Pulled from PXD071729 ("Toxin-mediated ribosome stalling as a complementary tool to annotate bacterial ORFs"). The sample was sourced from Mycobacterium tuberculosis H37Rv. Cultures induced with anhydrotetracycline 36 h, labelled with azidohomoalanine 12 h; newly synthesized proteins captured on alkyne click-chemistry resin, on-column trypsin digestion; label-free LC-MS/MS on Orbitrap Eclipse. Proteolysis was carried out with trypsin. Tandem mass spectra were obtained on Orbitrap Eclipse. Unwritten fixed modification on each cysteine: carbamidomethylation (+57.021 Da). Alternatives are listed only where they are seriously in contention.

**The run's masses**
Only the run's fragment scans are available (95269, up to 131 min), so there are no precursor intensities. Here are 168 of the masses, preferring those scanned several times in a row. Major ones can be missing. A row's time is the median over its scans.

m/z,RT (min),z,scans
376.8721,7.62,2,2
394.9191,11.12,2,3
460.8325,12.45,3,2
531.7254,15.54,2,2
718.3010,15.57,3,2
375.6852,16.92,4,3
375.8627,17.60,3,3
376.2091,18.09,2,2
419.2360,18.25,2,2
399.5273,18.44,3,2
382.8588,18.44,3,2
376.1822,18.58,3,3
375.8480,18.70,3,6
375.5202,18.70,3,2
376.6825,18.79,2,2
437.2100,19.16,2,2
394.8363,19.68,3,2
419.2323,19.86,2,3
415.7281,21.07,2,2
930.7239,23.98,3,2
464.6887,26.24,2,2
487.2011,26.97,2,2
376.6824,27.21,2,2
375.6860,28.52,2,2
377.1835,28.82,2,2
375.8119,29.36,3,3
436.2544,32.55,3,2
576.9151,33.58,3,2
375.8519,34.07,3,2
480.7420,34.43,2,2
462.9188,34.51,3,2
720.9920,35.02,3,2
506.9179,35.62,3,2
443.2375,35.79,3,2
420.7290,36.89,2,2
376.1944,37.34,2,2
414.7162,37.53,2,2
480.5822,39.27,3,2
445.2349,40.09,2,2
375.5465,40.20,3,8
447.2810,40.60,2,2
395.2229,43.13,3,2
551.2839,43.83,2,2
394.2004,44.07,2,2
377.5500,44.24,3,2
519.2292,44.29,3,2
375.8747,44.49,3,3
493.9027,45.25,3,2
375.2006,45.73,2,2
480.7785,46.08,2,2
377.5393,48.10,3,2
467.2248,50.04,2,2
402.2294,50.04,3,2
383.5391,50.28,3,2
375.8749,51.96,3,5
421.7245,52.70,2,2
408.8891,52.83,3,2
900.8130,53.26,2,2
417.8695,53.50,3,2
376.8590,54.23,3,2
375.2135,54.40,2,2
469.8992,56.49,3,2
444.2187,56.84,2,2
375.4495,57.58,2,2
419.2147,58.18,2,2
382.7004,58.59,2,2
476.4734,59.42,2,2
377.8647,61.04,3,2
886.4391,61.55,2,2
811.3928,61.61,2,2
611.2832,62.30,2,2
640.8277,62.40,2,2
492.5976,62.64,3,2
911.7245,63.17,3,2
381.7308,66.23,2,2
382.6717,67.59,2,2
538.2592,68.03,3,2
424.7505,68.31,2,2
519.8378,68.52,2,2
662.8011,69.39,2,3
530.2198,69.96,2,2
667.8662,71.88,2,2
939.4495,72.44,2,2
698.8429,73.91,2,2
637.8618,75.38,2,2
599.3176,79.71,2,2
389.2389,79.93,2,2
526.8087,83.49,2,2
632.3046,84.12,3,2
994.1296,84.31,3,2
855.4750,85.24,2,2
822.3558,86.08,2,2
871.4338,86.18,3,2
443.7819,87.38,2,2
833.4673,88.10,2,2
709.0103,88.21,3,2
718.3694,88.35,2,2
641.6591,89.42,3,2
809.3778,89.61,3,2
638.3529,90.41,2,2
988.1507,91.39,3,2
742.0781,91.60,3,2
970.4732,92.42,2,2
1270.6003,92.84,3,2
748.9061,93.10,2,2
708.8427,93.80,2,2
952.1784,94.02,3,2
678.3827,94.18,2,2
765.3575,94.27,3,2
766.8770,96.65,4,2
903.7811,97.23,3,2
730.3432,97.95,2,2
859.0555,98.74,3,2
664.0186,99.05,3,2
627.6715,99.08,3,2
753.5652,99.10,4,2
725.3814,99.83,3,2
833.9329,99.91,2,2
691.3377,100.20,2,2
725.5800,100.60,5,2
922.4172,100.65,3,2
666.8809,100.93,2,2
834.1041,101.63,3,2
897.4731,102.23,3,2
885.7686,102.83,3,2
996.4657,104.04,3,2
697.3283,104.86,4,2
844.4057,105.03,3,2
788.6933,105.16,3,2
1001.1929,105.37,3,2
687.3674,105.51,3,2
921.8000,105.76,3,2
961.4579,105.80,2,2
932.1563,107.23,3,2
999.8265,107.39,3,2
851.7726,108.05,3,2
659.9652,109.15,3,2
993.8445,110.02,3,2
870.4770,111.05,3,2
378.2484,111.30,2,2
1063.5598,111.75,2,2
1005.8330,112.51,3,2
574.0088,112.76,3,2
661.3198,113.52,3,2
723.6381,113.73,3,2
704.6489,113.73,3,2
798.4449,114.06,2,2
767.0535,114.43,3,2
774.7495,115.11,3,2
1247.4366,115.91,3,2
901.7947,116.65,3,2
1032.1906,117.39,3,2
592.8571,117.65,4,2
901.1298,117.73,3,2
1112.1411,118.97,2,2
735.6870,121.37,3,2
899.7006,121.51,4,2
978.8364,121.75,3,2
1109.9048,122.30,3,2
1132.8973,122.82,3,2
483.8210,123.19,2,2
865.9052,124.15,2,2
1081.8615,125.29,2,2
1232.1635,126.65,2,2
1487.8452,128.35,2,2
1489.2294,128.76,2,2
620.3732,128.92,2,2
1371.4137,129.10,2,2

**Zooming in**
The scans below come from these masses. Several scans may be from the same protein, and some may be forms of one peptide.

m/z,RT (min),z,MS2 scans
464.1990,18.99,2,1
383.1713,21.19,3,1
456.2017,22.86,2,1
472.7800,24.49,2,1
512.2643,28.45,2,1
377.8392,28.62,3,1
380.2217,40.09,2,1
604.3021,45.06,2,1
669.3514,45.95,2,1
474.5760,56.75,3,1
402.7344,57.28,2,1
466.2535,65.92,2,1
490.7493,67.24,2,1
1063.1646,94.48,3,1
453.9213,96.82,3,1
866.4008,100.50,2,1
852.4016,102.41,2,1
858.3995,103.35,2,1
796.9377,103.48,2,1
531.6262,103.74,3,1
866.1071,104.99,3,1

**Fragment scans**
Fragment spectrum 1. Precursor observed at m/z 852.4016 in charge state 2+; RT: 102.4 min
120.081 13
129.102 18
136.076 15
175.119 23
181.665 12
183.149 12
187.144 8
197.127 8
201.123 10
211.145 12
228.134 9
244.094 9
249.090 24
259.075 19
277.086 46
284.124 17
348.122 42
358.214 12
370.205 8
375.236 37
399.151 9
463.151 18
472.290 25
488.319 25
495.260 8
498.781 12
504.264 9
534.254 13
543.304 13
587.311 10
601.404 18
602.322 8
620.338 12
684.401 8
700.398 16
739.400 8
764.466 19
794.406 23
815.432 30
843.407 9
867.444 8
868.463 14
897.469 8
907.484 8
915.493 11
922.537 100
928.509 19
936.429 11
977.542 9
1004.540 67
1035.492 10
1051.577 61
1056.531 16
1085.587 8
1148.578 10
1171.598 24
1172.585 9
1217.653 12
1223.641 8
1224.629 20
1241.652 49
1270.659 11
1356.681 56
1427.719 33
First choice: M(+15.99)EADW(+3.99)EASYLLSLR
Certainty: strong
Protein: Probable acyl-CoA dehydrogenase FadE23 (fadE23, P95186)
Fragment annotation: 175.119 = y1; 375.236 = y3; 488.319 = y4; 601.404 = y5; 764.466 = y6; 922.537 = y8; 1051.577 = y9; 1241.652 = y10; 1356.681 = y11; 1427.719 = y12; 277.086 = b2; 348.122 = b3; 463.151 = b4; 1223.641 = y10-H2O; 1224.629 = y10-NH3; 259.075 = b2-H2O; 284.124 = b3-CH4SO; 399.151 = b4-CH4SO; 249.090 = a2; 201.123 = LS internal; 136.076 = imm Y

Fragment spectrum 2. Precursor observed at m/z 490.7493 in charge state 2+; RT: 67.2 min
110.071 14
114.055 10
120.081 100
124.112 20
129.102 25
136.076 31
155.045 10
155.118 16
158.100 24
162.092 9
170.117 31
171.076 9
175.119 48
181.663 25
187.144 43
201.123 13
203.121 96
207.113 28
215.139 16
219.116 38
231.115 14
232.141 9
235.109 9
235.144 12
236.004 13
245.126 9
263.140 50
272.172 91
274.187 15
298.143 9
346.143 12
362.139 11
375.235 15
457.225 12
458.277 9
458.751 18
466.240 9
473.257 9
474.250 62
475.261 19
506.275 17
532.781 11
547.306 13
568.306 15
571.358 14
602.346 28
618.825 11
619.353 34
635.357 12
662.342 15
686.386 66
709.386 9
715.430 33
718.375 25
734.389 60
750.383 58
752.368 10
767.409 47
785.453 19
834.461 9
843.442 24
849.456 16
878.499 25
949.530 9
First choice: MVDLM(+15.99)ISR
Certainty: strong
Protein: ATP-dependent Clp protease ATP-binding subunit ClpC1 (clpC1, P9WPC9)
Fragment annotation: 175.119 = y1; 375.235 = y3; 635.357 = y5; 750.383 = y6; 849.456 = y7; 231.115 = b2; 346.143 = b3; 245.126 = y2-NH3; 571.358 = y5-CH4SO; 686.386 = y6-CH4SO; 785.453 = y7-CH4SO; 203.121 = a2; 458.751 = precursor-CH4SO^2+

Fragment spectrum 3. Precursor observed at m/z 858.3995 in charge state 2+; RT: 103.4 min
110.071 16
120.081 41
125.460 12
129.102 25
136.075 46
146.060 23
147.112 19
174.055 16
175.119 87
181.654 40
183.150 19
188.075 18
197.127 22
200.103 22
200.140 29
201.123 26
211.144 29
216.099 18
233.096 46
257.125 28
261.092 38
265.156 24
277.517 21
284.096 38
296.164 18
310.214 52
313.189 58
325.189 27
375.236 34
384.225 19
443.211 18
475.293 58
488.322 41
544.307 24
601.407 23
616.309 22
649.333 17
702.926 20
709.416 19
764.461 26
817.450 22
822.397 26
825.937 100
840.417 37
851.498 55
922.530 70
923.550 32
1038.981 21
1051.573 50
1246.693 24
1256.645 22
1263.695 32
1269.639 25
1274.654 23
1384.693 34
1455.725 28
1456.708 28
Against scan 1, this peptide measures about 12.00 Da heavier. The peaks in common include that scan's y1, y3, y4, y5, y6, y8 and y9.
First choice: MEADW(+31.99)EASYLLSLR
Certainty: strong
Protein: Probable acyl-CoA dehydrogenase FadE23 (fadE23, P95186)
Fragment annotation: 175.119 = y1; 375.236 = y3; 488.322 = y4; 601.407 = y5; 764.461 = y6; 851.498 = y7; 922.530 = y8; 1051.573 = y9; 1269.639 = y10; 1384.693 = y11; 1455.725 = y12; 261.092 = b2; 233.096 = a2; 136.075 = imm Y

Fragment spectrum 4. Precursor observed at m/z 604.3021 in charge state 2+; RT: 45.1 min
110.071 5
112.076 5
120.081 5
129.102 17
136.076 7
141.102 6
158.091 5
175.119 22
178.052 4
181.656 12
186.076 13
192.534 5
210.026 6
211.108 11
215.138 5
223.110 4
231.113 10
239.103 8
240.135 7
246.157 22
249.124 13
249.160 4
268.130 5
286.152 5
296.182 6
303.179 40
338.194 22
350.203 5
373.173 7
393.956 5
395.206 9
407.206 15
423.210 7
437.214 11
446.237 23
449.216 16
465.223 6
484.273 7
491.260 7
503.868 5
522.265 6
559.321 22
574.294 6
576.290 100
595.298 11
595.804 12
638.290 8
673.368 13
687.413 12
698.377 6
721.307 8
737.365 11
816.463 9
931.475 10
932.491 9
First choice: EFDEKIAEAR
Certainty: very strong
Protein: ATP-dependent Clp protease ATP-binding subunit ClpC1 (clpC1, P9WPC9)
Fragment annotation: 175.119 = y1; 246.157 = y2; 446.237 = y4; 559.321 = y5; 687.413 = y6; 816.463 = y7; 931.475 = y8; 158.091 = y1-NH3; 373.173 = b6-NH3^2+; 249.124 = a2; 595.298 = precursor-H2O^2+; 120.081 = imm F; 595.804 = precursor-H2O^2+ isotope

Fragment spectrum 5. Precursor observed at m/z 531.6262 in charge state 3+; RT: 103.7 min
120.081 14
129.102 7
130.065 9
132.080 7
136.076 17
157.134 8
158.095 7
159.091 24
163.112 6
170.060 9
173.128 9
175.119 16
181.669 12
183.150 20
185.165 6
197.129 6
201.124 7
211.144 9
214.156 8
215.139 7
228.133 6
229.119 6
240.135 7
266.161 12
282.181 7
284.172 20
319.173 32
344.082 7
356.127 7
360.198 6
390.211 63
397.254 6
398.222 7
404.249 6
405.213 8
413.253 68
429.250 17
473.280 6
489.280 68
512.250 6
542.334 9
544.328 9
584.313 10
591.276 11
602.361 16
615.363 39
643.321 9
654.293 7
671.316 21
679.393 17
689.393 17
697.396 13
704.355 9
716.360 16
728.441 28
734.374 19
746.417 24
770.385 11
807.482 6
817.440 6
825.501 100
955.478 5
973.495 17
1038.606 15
First choice: QLYTLDLGSLVAGSR
Certainty: very strong
Protein: ATP-dependent Clp protease ATP-binding subunit ClpC1 (clpC1, P9WPC9)
Fragment annotation: 175.119 = y1; 319.173 = y3; 390.211 = y4; 489.280 = y5; 602.361 = y6; 689.393 = y7; 746.417 = y8; 405.213 = b3; 734.374 = b6; 158.095 = y1-NH3; 716.360 = b6-H2O; 973.495 = b9-H2O; 214.156 = a2; 228.133 = VAG internal; 136.076 = imm Y
Another precursor seems to contribute: WADALGGVPLAFIHK (3+), giving 284.172 = y2; 397.254 = y3; 544.328 = y4; 615.363 = y5; 671.316 = b7; 770.385 = b8; 825.501 = y7; 1038.606 = y10

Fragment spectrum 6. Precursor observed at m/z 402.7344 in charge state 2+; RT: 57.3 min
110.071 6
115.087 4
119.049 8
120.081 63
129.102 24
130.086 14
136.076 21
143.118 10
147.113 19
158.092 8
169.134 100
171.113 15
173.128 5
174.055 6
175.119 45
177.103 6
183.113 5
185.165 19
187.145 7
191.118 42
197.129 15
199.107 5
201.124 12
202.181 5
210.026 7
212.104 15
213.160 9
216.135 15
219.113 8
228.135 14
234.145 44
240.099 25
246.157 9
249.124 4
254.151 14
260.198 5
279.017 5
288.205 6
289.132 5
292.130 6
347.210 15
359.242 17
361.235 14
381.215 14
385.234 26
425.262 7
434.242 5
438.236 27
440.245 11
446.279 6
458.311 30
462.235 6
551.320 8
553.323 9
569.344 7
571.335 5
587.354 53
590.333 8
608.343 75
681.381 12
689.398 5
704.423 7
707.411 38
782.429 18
First choice: PVGLGFSK
Certainty: very strong
Protein: ATP-dependent Clp protease ATP-binding subunit ClpC1 (clpC1, P9WPC9)
Fragment annotation: 147.113 = y1; 234.145 = y2; 381.215 = y3; 438.236 = y4; 551.320 = y5; 608.343 = y6; 707.411 = y7; 197.129 = b2; 254.151 = b3; 129.102 = y1-H2O; 130.086 = y1-NH3; 216.135 = y2-H2O; 590.333 = y6-H2O; 689.398 = y7-H2O; 169.134 = a2; 143.118 = GL-CO internal; 171.113 = GL internal; 228.135 = GLG internal; 292.130 = GFS internal; 120.081 = imm F

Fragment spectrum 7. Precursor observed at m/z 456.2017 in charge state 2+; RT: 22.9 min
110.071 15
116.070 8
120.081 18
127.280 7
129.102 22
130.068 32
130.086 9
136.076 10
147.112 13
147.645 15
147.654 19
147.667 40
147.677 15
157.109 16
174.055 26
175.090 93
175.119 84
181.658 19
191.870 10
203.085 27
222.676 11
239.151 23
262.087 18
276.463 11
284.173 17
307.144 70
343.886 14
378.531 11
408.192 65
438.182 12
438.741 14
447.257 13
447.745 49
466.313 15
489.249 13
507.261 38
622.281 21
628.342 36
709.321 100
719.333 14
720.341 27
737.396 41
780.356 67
First choice: MASDVTCK
Certainty: very strong
Protein: Probable acyl-CoA dehydrogenase FadE23 (fadE23, P95186)
Fragment annotation: 147.112 = y1; 307.144 = y2; 408.192 = y3; 507.261 = y4; 622.281 = y5; 709.321 = y6; 780.356 = y7; 203.085 = b2; 129.102 = y1-H2O; 130.086 = y1-NH3; 489.249 = y4-H2O; 175.090 = a2; 262.087 = TC internal

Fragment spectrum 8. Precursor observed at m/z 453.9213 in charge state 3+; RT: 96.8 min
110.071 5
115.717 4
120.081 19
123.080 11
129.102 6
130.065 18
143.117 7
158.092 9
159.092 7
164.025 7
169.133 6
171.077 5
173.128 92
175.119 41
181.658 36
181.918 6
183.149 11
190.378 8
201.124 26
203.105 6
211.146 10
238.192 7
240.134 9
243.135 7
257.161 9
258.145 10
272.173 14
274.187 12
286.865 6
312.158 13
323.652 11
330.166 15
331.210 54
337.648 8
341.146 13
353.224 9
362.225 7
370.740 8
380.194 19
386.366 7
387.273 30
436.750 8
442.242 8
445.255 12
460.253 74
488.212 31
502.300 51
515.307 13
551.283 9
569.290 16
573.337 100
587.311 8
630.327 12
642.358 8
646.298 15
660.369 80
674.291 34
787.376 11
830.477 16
First choice: SLESLGISLEGVR
Certainty: very strong
Protein: ATP-dependent Clp protease ATP-binding subunit ClpC1 (clpC1, P9WPC9)
Fragment annotation: 175.119 = y1; 274.187 = y2; 331.210 = y3; 460.253 = y4; 573.337 = y5; 660.369 = y6; 830.477 = y8; 201.124 = b2; 330.166 = b3; 587.311 = b6; 158.092 = y1-NH3; 257.161 = y2-NH3; 442.242 = y4-H2O; 642.358 = y6-H2O; 312.158 = b3-H2O; 569.290 = b6-H2O; 173.128 = a2; 240.134 = SLG-H2O internal; 243.135 = LE internal; 258.145 = SLG internal
Another precursor seems to contribute: TDRDWLADIVR (3+), giving 387.273 = y3; 488.212 = b4; 502.300 = y4; 674.291 = b5; 787.376 = b6

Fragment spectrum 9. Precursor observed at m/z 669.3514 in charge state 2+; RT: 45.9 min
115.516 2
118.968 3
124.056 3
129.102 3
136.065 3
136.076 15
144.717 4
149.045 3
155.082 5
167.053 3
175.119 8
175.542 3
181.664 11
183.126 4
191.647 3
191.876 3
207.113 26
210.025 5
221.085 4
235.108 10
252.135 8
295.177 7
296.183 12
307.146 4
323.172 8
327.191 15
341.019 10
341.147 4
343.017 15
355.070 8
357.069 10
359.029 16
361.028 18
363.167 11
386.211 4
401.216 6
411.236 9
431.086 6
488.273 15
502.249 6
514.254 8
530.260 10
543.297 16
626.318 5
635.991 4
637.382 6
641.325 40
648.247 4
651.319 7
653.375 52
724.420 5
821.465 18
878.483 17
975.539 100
First choice: AYQPGPAPAVNPR
Certainty: very strong
Protein: SL1278 acyltransferase Chp1 (chp1, O07801)
Fragment annotation: 175.119 = y1; 386.211 = y3; 653.375 = y6; 327.191 = y6^2+; 821.465 = y8; 411.236 = y8^2+; 878.483 = y9; 975.539 = y10; 488.273 = y10^2+; 235.108 = b2; 363.167 = b3; 207.113 = a2; 155.082 = PG internal; 252.135 = PGP internal; 323.172 = PGPA internal; 136.076 = imm Y

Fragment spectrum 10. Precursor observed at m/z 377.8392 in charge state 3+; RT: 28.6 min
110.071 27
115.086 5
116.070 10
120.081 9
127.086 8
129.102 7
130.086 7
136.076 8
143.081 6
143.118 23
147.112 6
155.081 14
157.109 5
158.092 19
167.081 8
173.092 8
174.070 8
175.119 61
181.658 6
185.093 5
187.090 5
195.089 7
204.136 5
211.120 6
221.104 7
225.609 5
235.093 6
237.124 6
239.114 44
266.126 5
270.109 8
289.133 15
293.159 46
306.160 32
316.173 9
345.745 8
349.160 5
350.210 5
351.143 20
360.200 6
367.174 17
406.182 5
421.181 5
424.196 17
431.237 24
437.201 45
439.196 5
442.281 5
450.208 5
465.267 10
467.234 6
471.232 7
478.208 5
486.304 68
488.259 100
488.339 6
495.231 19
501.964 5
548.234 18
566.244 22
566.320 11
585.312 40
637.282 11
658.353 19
First choice: THQGAAEMMR
Certainty: very strong
Protein: Probable acyl-CoA dehydrogenase FadE23 (fadE23, P95186)
Fragment annotation: 175.119 = y1; 306.160 = y2; 437.201 = y3; 566.244 = y4; 637.282 = y5; 239.114 = b2; 367.174 = b3; 424.196 = b4; 495.231 = b5; 157.109 = y1-H2O; 158.092 = y1-NH3; 289.133 = y2-NH3; 548.234 = y4-H2O; 221.104 = b2-H2O; 349.160 = b3-H2O; 406.182 = b4-H2O; 478.208 = b5-NH3; 211.120 = a2; 467.234 = a5; 110.071 = imm H

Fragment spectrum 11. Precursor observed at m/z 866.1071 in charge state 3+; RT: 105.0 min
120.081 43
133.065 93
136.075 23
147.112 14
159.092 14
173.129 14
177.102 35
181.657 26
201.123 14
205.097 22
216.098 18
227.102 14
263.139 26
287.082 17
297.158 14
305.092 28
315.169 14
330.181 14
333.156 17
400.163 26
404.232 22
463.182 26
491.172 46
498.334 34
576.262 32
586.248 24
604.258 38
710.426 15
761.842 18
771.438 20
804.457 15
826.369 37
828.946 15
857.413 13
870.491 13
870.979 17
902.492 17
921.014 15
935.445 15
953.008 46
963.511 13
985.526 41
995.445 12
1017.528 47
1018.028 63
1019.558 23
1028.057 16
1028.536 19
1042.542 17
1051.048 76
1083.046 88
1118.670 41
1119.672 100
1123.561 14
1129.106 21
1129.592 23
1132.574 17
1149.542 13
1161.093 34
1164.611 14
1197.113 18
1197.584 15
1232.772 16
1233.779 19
First choice: GFAGVMETFDNTRPIVAAM(+15.99)AVGIGR
Certainty: strong
Protein: Probable acyl-CoA dehydrogenase FadE23 (fadE23, P95186)
Fragment annotation: 771.438 = y15^2+; 828.946 = y16^2+; 902.492 = y17^2+; 953.008 = y18^2+; 1017.528 = y19^2+; 1083.046 = y20^2+; 1132.574 = y21^2+; 1161.093 = y22^2+; 205.097 = b2; 333.156 = b4; 985.526 = y19-CH4SO^2+; 1051.048 = y20-CH4SO^2+; 177.102 = a2; 120.081 = imm F; 1018.028 = y19^2+ isotope

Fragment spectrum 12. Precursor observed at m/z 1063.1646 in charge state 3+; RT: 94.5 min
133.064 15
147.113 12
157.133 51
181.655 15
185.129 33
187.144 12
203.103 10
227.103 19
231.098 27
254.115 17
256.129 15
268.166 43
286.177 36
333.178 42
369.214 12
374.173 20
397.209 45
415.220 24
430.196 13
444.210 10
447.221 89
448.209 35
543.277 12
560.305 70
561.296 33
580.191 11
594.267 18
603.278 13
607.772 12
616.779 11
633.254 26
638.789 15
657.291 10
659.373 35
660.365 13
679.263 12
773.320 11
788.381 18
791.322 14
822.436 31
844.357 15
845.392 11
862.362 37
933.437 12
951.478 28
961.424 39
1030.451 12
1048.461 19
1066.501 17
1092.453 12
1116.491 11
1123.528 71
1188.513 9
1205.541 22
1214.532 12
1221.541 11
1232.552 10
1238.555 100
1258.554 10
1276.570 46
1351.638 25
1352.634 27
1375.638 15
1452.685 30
First choice: AITEPEFGSDSAAVSTTATLDGDEYVINGEK
Certainty: very strong
Protein: Probable acyl-CoA dehydrogenase FadE23 (fadE23, P95186)
Fragment annotation: 147.113 = y1; 333.178 = y3; 447.221 = y4; 560.305 = y5; 659.373 = y6; 822.436 = y7; 951.478 = y8; 1066.501 = y9; 1123.528 = y10; 1238.555 = y11; 1351.638 = y12; 1452.685 = y13; 185.129 = b2; 286.177 = b3; 415.220 = b4; 788.381 = b7; 1205.541 = b12; 1276.570 = b13; 1375.638 = b14; 430.196 = y4-NH3; 543.277 = y5-NH3; 268.166 = b3-H2O; 397.209 = b4-H2O; 1116.491 = b11-H2O; 1258.554 = b13-H2O; 157.133 = a2; 203.103 = TT internal; 227.103 = EP internal; 231.098 = TE internal; 374.173 = PEF internal; 633.254 = PEFGSD internal; 1352.634 = y12 isotope

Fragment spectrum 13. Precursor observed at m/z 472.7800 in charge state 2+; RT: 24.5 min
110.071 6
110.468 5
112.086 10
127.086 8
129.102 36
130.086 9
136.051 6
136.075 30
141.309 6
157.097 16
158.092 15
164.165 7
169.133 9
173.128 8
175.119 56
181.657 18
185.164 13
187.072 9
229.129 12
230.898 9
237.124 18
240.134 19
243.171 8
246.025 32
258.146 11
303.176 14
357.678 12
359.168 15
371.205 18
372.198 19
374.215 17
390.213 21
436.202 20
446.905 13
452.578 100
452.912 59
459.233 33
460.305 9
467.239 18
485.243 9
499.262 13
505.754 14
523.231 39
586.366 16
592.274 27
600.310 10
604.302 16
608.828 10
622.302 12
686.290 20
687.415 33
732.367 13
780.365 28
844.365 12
First choice: EKTLVAQR
Certainty: very strong
Protein: ATP-dependent Clp protease ATP-binding subunit ClpC1 (clpC1, P9WPC9)
Fragment annotation: 175.119 = y1; 303.176 = y2; 374.215 = y3; 586.366 = y5; 687.415 = y6; 258.146 = b2; 158.092 = y1-NH3; 240.134 = b2-H2O; 112.086 = imm R-NH3

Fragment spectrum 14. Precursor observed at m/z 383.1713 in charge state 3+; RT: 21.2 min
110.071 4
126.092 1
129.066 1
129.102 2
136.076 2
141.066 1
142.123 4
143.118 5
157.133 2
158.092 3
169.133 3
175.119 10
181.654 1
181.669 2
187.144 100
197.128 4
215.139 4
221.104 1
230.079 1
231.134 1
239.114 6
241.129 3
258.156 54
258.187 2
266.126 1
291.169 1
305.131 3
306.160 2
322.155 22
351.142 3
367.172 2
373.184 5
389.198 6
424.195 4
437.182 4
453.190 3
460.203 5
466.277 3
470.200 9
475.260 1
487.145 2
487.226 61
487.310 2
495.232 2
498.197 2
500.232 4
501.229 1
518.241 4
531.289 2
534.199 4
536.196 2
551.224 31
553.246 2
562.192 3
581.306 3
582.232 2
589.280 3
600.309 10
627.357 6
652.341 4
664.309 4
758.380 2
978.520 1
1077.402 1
Relative to scan 10, this peptide measures about 16.00 Da heavier. Shared peaks include scan 10's b2, b3, b4, b5 and y1. Moved by the same mass: scan 10's y2 to 322.155, y3 to 453.190.
First choice: THQGAAEMM(+15.99)R
Certainty: moderate
Also possible: THQGAAEM(+15.99)MR, very weak
Protein: Probable acyl-CoA dehydrogenase FadE23 (fadE23, P95186)
Fragment annotation, taking the likeliest candidate: 175.119 = y1; 322.155 = y2; 453.190 = y3; 239.114 = b2; 367.172 = b3; 424.195 = b4; 495.232 = b5; 158.092 = y1-NH3; 258.156 = y2-CH4SO; 305.131 = y2-NH3; 389.198 = y3-CH4SO; 518.241 = y4-CH4SO; 589.280 = y5-CH4SO; 221.104 = b2-H2O; 110.071 = imm H

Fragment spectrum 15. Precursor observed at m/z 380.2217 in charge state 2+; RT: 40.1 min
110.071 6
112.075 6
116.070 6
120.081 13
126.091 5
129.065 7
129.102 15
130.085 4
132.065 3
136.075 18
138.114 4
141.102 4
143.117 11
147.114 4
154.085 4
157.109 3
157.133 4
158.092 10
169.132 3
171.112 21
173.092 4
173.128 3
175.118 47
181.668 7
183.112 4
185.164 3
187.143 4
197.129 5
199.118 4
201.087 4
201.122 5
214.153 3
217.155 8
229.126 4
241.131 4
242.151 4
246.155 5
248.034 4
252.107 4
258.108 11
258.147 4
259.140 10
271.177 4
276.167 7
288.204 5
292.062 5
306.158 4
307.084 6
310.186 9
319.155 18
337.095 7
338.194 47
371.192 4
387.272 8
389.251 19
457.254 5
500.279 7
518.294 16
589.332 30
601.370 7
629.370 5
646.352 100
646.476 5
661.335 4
First choice: LGAELTR
Certainty: very strong
Protein: ATP-dependent Clp protease ATP-binding subunit ClpC1 (clpC1, P9WPC9)
Fragment annotation: 175.118 = y1; 276.167 = y2; 389.251 = y3; 518.294 = y4; 589.332 = y5; 646.352 = y6; 171.112 = b2; 242.151 = b3; 371.192 = b4; 157.109 = y1-H2O; 158.092 = y1-NH3; 259.140 = y2-NH3; 500.279 = y4-H2O; 143.117 = a2; 214.153 = a3; 129.065 = GA internal; 173.092 = AE-CO internal; 201.087 = AE internal; 258.108 = GAE internal

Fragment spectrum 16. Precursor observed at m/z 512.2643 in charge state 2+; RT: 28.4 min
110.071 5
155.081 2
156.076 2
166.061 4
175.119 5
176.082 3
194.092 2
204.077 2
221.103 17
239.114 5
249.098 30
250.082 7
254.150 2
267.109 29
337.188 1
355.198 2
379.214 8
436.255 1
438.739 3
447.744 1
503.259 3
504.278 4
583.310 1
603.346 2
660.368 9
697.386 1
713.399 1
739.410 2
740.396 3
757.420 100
First choice: EHPGVTVER
Certainty: very strong
Protein: Probable acyl-CoA dehydrogenase FadE23 (fadE23, P95186)
Fragment annotation: 175.119 = y1; 504.278 = y4; 603.346 = y5; 660.368 = y6; 757.420 = y7; 379.214 = y7^2+; 447.744 = y8^2+; 267.109 = b2; 739.410 = y7-H2O; 740.396 = y7-NH3; 438.739 = y8-H2O^2+; 249.098 = b2-H2O; 239.114 = a2; 503.259 = precursor-H2O^2+; 155.081 = PG internal; 254.150 = PGV internal; 355.198 = PGVT internal; 583.310 = PGVTVE internal; 110.071 = imm H

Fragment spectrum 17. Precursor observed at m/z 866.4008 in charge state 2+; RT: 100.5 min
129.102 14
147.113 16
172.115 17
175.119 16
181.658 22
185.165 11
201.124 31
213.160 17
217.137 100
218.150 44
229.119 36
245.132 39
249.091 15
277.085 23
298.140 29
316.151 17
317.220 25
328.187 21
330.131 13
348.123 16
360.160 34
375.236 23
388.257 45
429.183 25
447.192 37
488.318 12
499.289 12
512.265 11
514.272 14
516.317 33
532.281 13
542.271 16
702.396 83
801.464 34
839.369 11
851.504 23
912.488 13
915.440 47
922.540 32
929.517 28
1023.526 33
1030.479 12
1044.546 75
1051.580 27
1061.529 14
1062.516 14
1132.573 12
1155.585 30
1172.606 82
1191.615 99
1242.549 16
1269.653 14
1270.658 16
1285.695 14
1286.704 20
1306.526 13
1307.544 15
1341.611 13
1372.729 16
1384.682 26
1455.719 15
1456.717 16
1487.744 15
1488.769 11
First choice: M(+15.99)EADW(+31.99)EASYLLSLR
Certainty: weak
Protein: Probable acyl-CoA dehydrogenase FadE23 (fadE23, P95186), if the peptide is right
Fragment annotation: 175.119 = y1; 375.236 = y3; 488.318 = y4; 851.504 = y7; 922.540 = y8; 1051.580 = y9; 1269.653 = y10; 1384.682 = y11; 1455.719 = y12; 277.085 = b2; 348.123 = b3; 249.091 = a2; 1270.658 = y10 isotope; 1456.717 = y12 isotope

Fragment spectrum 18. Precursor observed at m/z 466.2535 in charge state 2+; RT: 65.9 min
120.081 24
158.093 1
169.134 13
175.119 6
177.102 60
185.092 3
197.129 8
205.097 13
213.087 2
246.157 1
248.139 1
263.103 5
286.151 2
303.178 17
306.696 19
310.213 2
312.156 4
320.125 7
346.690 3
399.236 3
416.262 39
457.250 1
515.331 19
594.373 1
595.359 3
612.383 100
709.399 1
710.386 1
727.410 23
First choice: GFDPVLGAR
Certainty: very strong
Protein: ATP-dependent Clp protease ATP-binding subunit ClpC1 (clpC1, P9WPC9)
Fragment annotation: 175.119 = y1; 246.157 = y2; 303.178 = y3; 416.262 = y4; 515.331 = y5; 612.383 = y6; 306.696 = y6^2+; 727.410 = y7; 205.097 = b2; 320.125 = b3; 158.093 = y1-NH3; 286.151 = y3-NH3; 399.236 = y4-NH3; 595.359 = y6-NH3; 709.399 = y7-H2O; 710.386 = y7-NH3; 177.102 = a2; 457.250 = precursor-H2O^2+; 169.134 = PV-CO internal; 185.092 = DP-CO internal; 197.129 = PV internal; 213.087 = DP internal; 263.103 = FD internal; 310.213 = PVL internal; 312.156 = DPV internal; 120.081 = imm F

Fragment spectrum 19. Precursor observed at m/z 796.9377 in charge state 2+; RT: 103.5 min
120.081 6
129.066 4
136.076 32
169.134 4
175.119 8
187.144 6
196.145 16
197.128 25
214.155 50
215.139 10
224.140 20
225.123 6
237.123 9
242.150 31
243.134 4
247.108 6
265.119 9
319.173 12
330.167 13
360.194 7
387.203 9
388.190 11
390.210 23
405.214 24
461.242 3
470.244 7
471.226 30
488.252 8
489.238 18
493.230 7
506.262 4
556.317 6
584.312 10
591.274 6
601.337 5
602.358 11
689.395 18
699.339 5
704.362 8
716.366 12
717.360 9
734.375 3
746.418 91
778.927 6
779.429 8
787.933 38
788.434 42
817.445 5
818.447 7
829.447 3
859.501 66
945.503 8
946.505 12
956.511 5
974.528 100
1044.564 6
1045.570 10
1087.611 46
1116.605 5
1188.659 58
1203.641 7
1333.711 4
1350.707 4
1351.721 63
The same neutral mass as scan 5, in a different charge state and at about the same time. Recurring here: scan 5's b3, b6, y1, y3, y4, y6, y7 and y8.
First choice: QLYTLDLGSLVAGSR
Certainty: very strong
Protein: ATP-dependent Clp protease ATP-binding subunit ClpC1 (clpC1, P9WPC9)
Fragment annotation: 175.119 = y1; 319.173 = y3; 390.210 = y4; 602.358 = y6; 689.395 = y7; 746.418 = y8; 859.501 = y9; 974.528 = y10; 1087.611 = y11; 1188.659 = y12; 1351.721 = y13; 242.150 = b2; 405.214 = b3; 506.262 = b4; 734.375 = b6; 956.511 = y10-H2O; 1333.711 = y13-H2O; 224.140 = b2-H2O; 225.123 = b2-NH3; 387.203 = b3-H2O; 388.190 = b3-NH3; 488.252 = b4-H2O; 489.238 = b4-NH3; 601.337 = b5-H2O; 716.366 = b6-H2O; 829.447 = b7-H2O; 214.155 = a2; 787.933 = precursor-H2O^2+; 129.066 = AG internal; 187.144 = TL-CO internal; 197.128 = TL-H2O internal; 215.139 = TL internal; 237.123 = YT-CO internal; 247.108 = YT-H2O internal; 265.119 = YT internal; 330.167 = TLD internal; 493.230 = YTLD internal; 136.076 = imm Y; 788.434 = precursor-H2O^2+ isotope
Another precursor seems to contribute: EIFSAVQIIADTER (2+), giving 243.134 = b2; 591.274 = y5; 704.362 = y6; 817.445 = y7; 945.503 = y8; 1044.564 = y9

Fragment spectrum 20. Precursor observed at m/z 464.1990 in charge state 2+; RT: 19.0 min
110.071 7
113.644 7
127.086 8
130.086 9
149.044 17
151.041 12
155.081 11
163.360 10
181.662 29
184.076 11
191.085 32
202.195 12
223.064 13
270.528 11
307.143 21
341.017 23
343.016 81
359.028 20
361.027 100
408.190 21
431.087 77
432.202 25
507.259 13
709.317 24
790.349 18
Compared with scan 7, this peptide measures about 15.99 Da heavier. Shared peaks include that scan's y2, y3, y4 and y6.
First choice: M(+15.99)ASDVTCK
Certainty: very strong
Protein: Probable acyl-CoA dehydrogenase FadE23 (fadE23, P95186)
Fragment annotation: 307.143 = y2; 408.190 = y3; 507.259 = y4; 709.317 = y6; 130.086 = y1-NH3; 155.081 = b2-CH4SO; 191.085 = a2; 432.202 = precursor-CH4SO^2+

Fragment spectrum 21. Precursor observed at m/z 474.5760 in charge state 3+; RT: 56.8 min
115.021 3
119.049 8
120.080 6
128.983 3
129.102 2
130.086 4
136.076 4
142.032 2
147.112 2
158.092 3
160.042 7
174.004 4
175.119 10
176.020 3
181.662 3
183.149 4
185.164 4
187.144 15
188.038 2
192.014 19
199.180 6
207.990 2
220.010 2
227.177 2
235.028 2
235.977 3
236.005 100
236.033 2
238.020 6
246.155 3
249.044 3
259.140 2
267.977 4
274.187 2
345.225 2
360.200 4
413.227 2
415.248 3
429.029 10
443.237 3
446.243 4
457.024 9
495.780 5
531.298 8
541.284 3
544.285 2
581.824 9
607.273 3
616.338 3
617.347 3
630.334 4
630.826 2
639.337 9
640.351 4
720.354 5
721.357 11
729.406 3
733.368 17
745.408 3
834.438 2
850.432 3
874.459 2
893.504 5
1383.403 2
First choice: GSDTAVIRFDNAR
Certainty: very strong
Protein: Probable acyl-CoA dehydrogenase FadE23 (fadE23, P95186)
Fragment annotation: 175.119 = y1; 246.155 = y2; 360.200 = y3; 446.243 = y7^2+; 495.780 = y8^2+; 531.298 = y9^2+; 581.824 = y10^2+; 639.337 = y11^2+; 158.092 = y1-NH3; 874.459 = y7-NH3; 630.334 = y11-H2O^2+; 630.826 = y11-NH3^2+; 120.080 = imm F

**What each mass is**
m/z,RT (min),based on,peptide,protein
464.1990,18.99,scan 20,M(+15.99)ASDVTCK,fadE23
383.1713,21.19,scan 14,THQGAAEMM(+15.99)R (site uncertain),fadE23
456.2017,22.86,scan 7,MASDVTCK,fadE23
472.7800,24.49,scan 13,EKTLVAQR,clpC1
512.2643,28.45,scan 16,EHPGVTVER,fadE23
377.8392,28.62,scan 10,THQGAAEMMR,fadE23
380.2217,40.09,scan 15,LGAELTR,clpC1
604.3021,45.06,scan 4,EFDEKIAEAR,clpC1
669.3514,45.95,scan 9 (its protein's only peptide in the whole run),AYQPGPAPAVNPR,chp1 (rests on one peptide)
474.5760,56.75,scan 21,GSDTAVIRFDNAR,fadE23
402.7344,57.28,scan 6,PVGLGFSK,clpC1
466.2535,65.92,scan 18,GFDPVLGAR,clpC1
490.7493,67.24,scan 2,MVDLM(+15.99)ISR,clpC1
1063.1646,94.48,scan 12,AITEPEFGSDSAAVSTTATLDGDEYVINGEK,fadE23
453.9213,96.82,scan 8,SLESLGISLEGVR,clpC1
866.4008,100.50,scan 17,M(+15.99)EADW(+31.99)EASYLLSLR (only a guess),"fadE23, if the peptide is right"
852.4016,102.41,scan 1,M(+15.99)EADW(+3.99)EASYLLSLR,fadE23
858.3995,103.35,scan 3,MEADW(+31.99)EASYLLSLR,fadE23
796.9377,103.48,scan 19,QLYTLDLGSLVAGSR,clpC1
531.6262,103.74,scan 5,QLYTLDLGSLVAGSR,clpC1
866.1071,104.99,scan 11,GFAGVMETFDNTRPIVAAM(+15.99)AVGIGR,fadE23

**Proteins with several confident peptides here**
- Scans 1, 3, 7, 10, 11, 12, 14, 16, 20 and 21: 7 peptides of Probable acyl-CoA dehydrogenase FadE23 (fadE23, P95186). These scans cover residues 18-27, 132-162, 197-205, 214-226, 243-267, 303-316 and 341-348 of its 401 residues. Scan 17 may belong here too.
- Scans 2, 4, 5, 6, 8, 13, 15, 18 and 19: 8 peptides of ATP-dependent Clp protease ATP-binding subunit ClpC1 (clpC1, P9WPC9). These scans cover residues 48-60, 127-133, 246-260, 423-432, 454-461, 676-683, 730-737 and 763-771 of its 848 residues.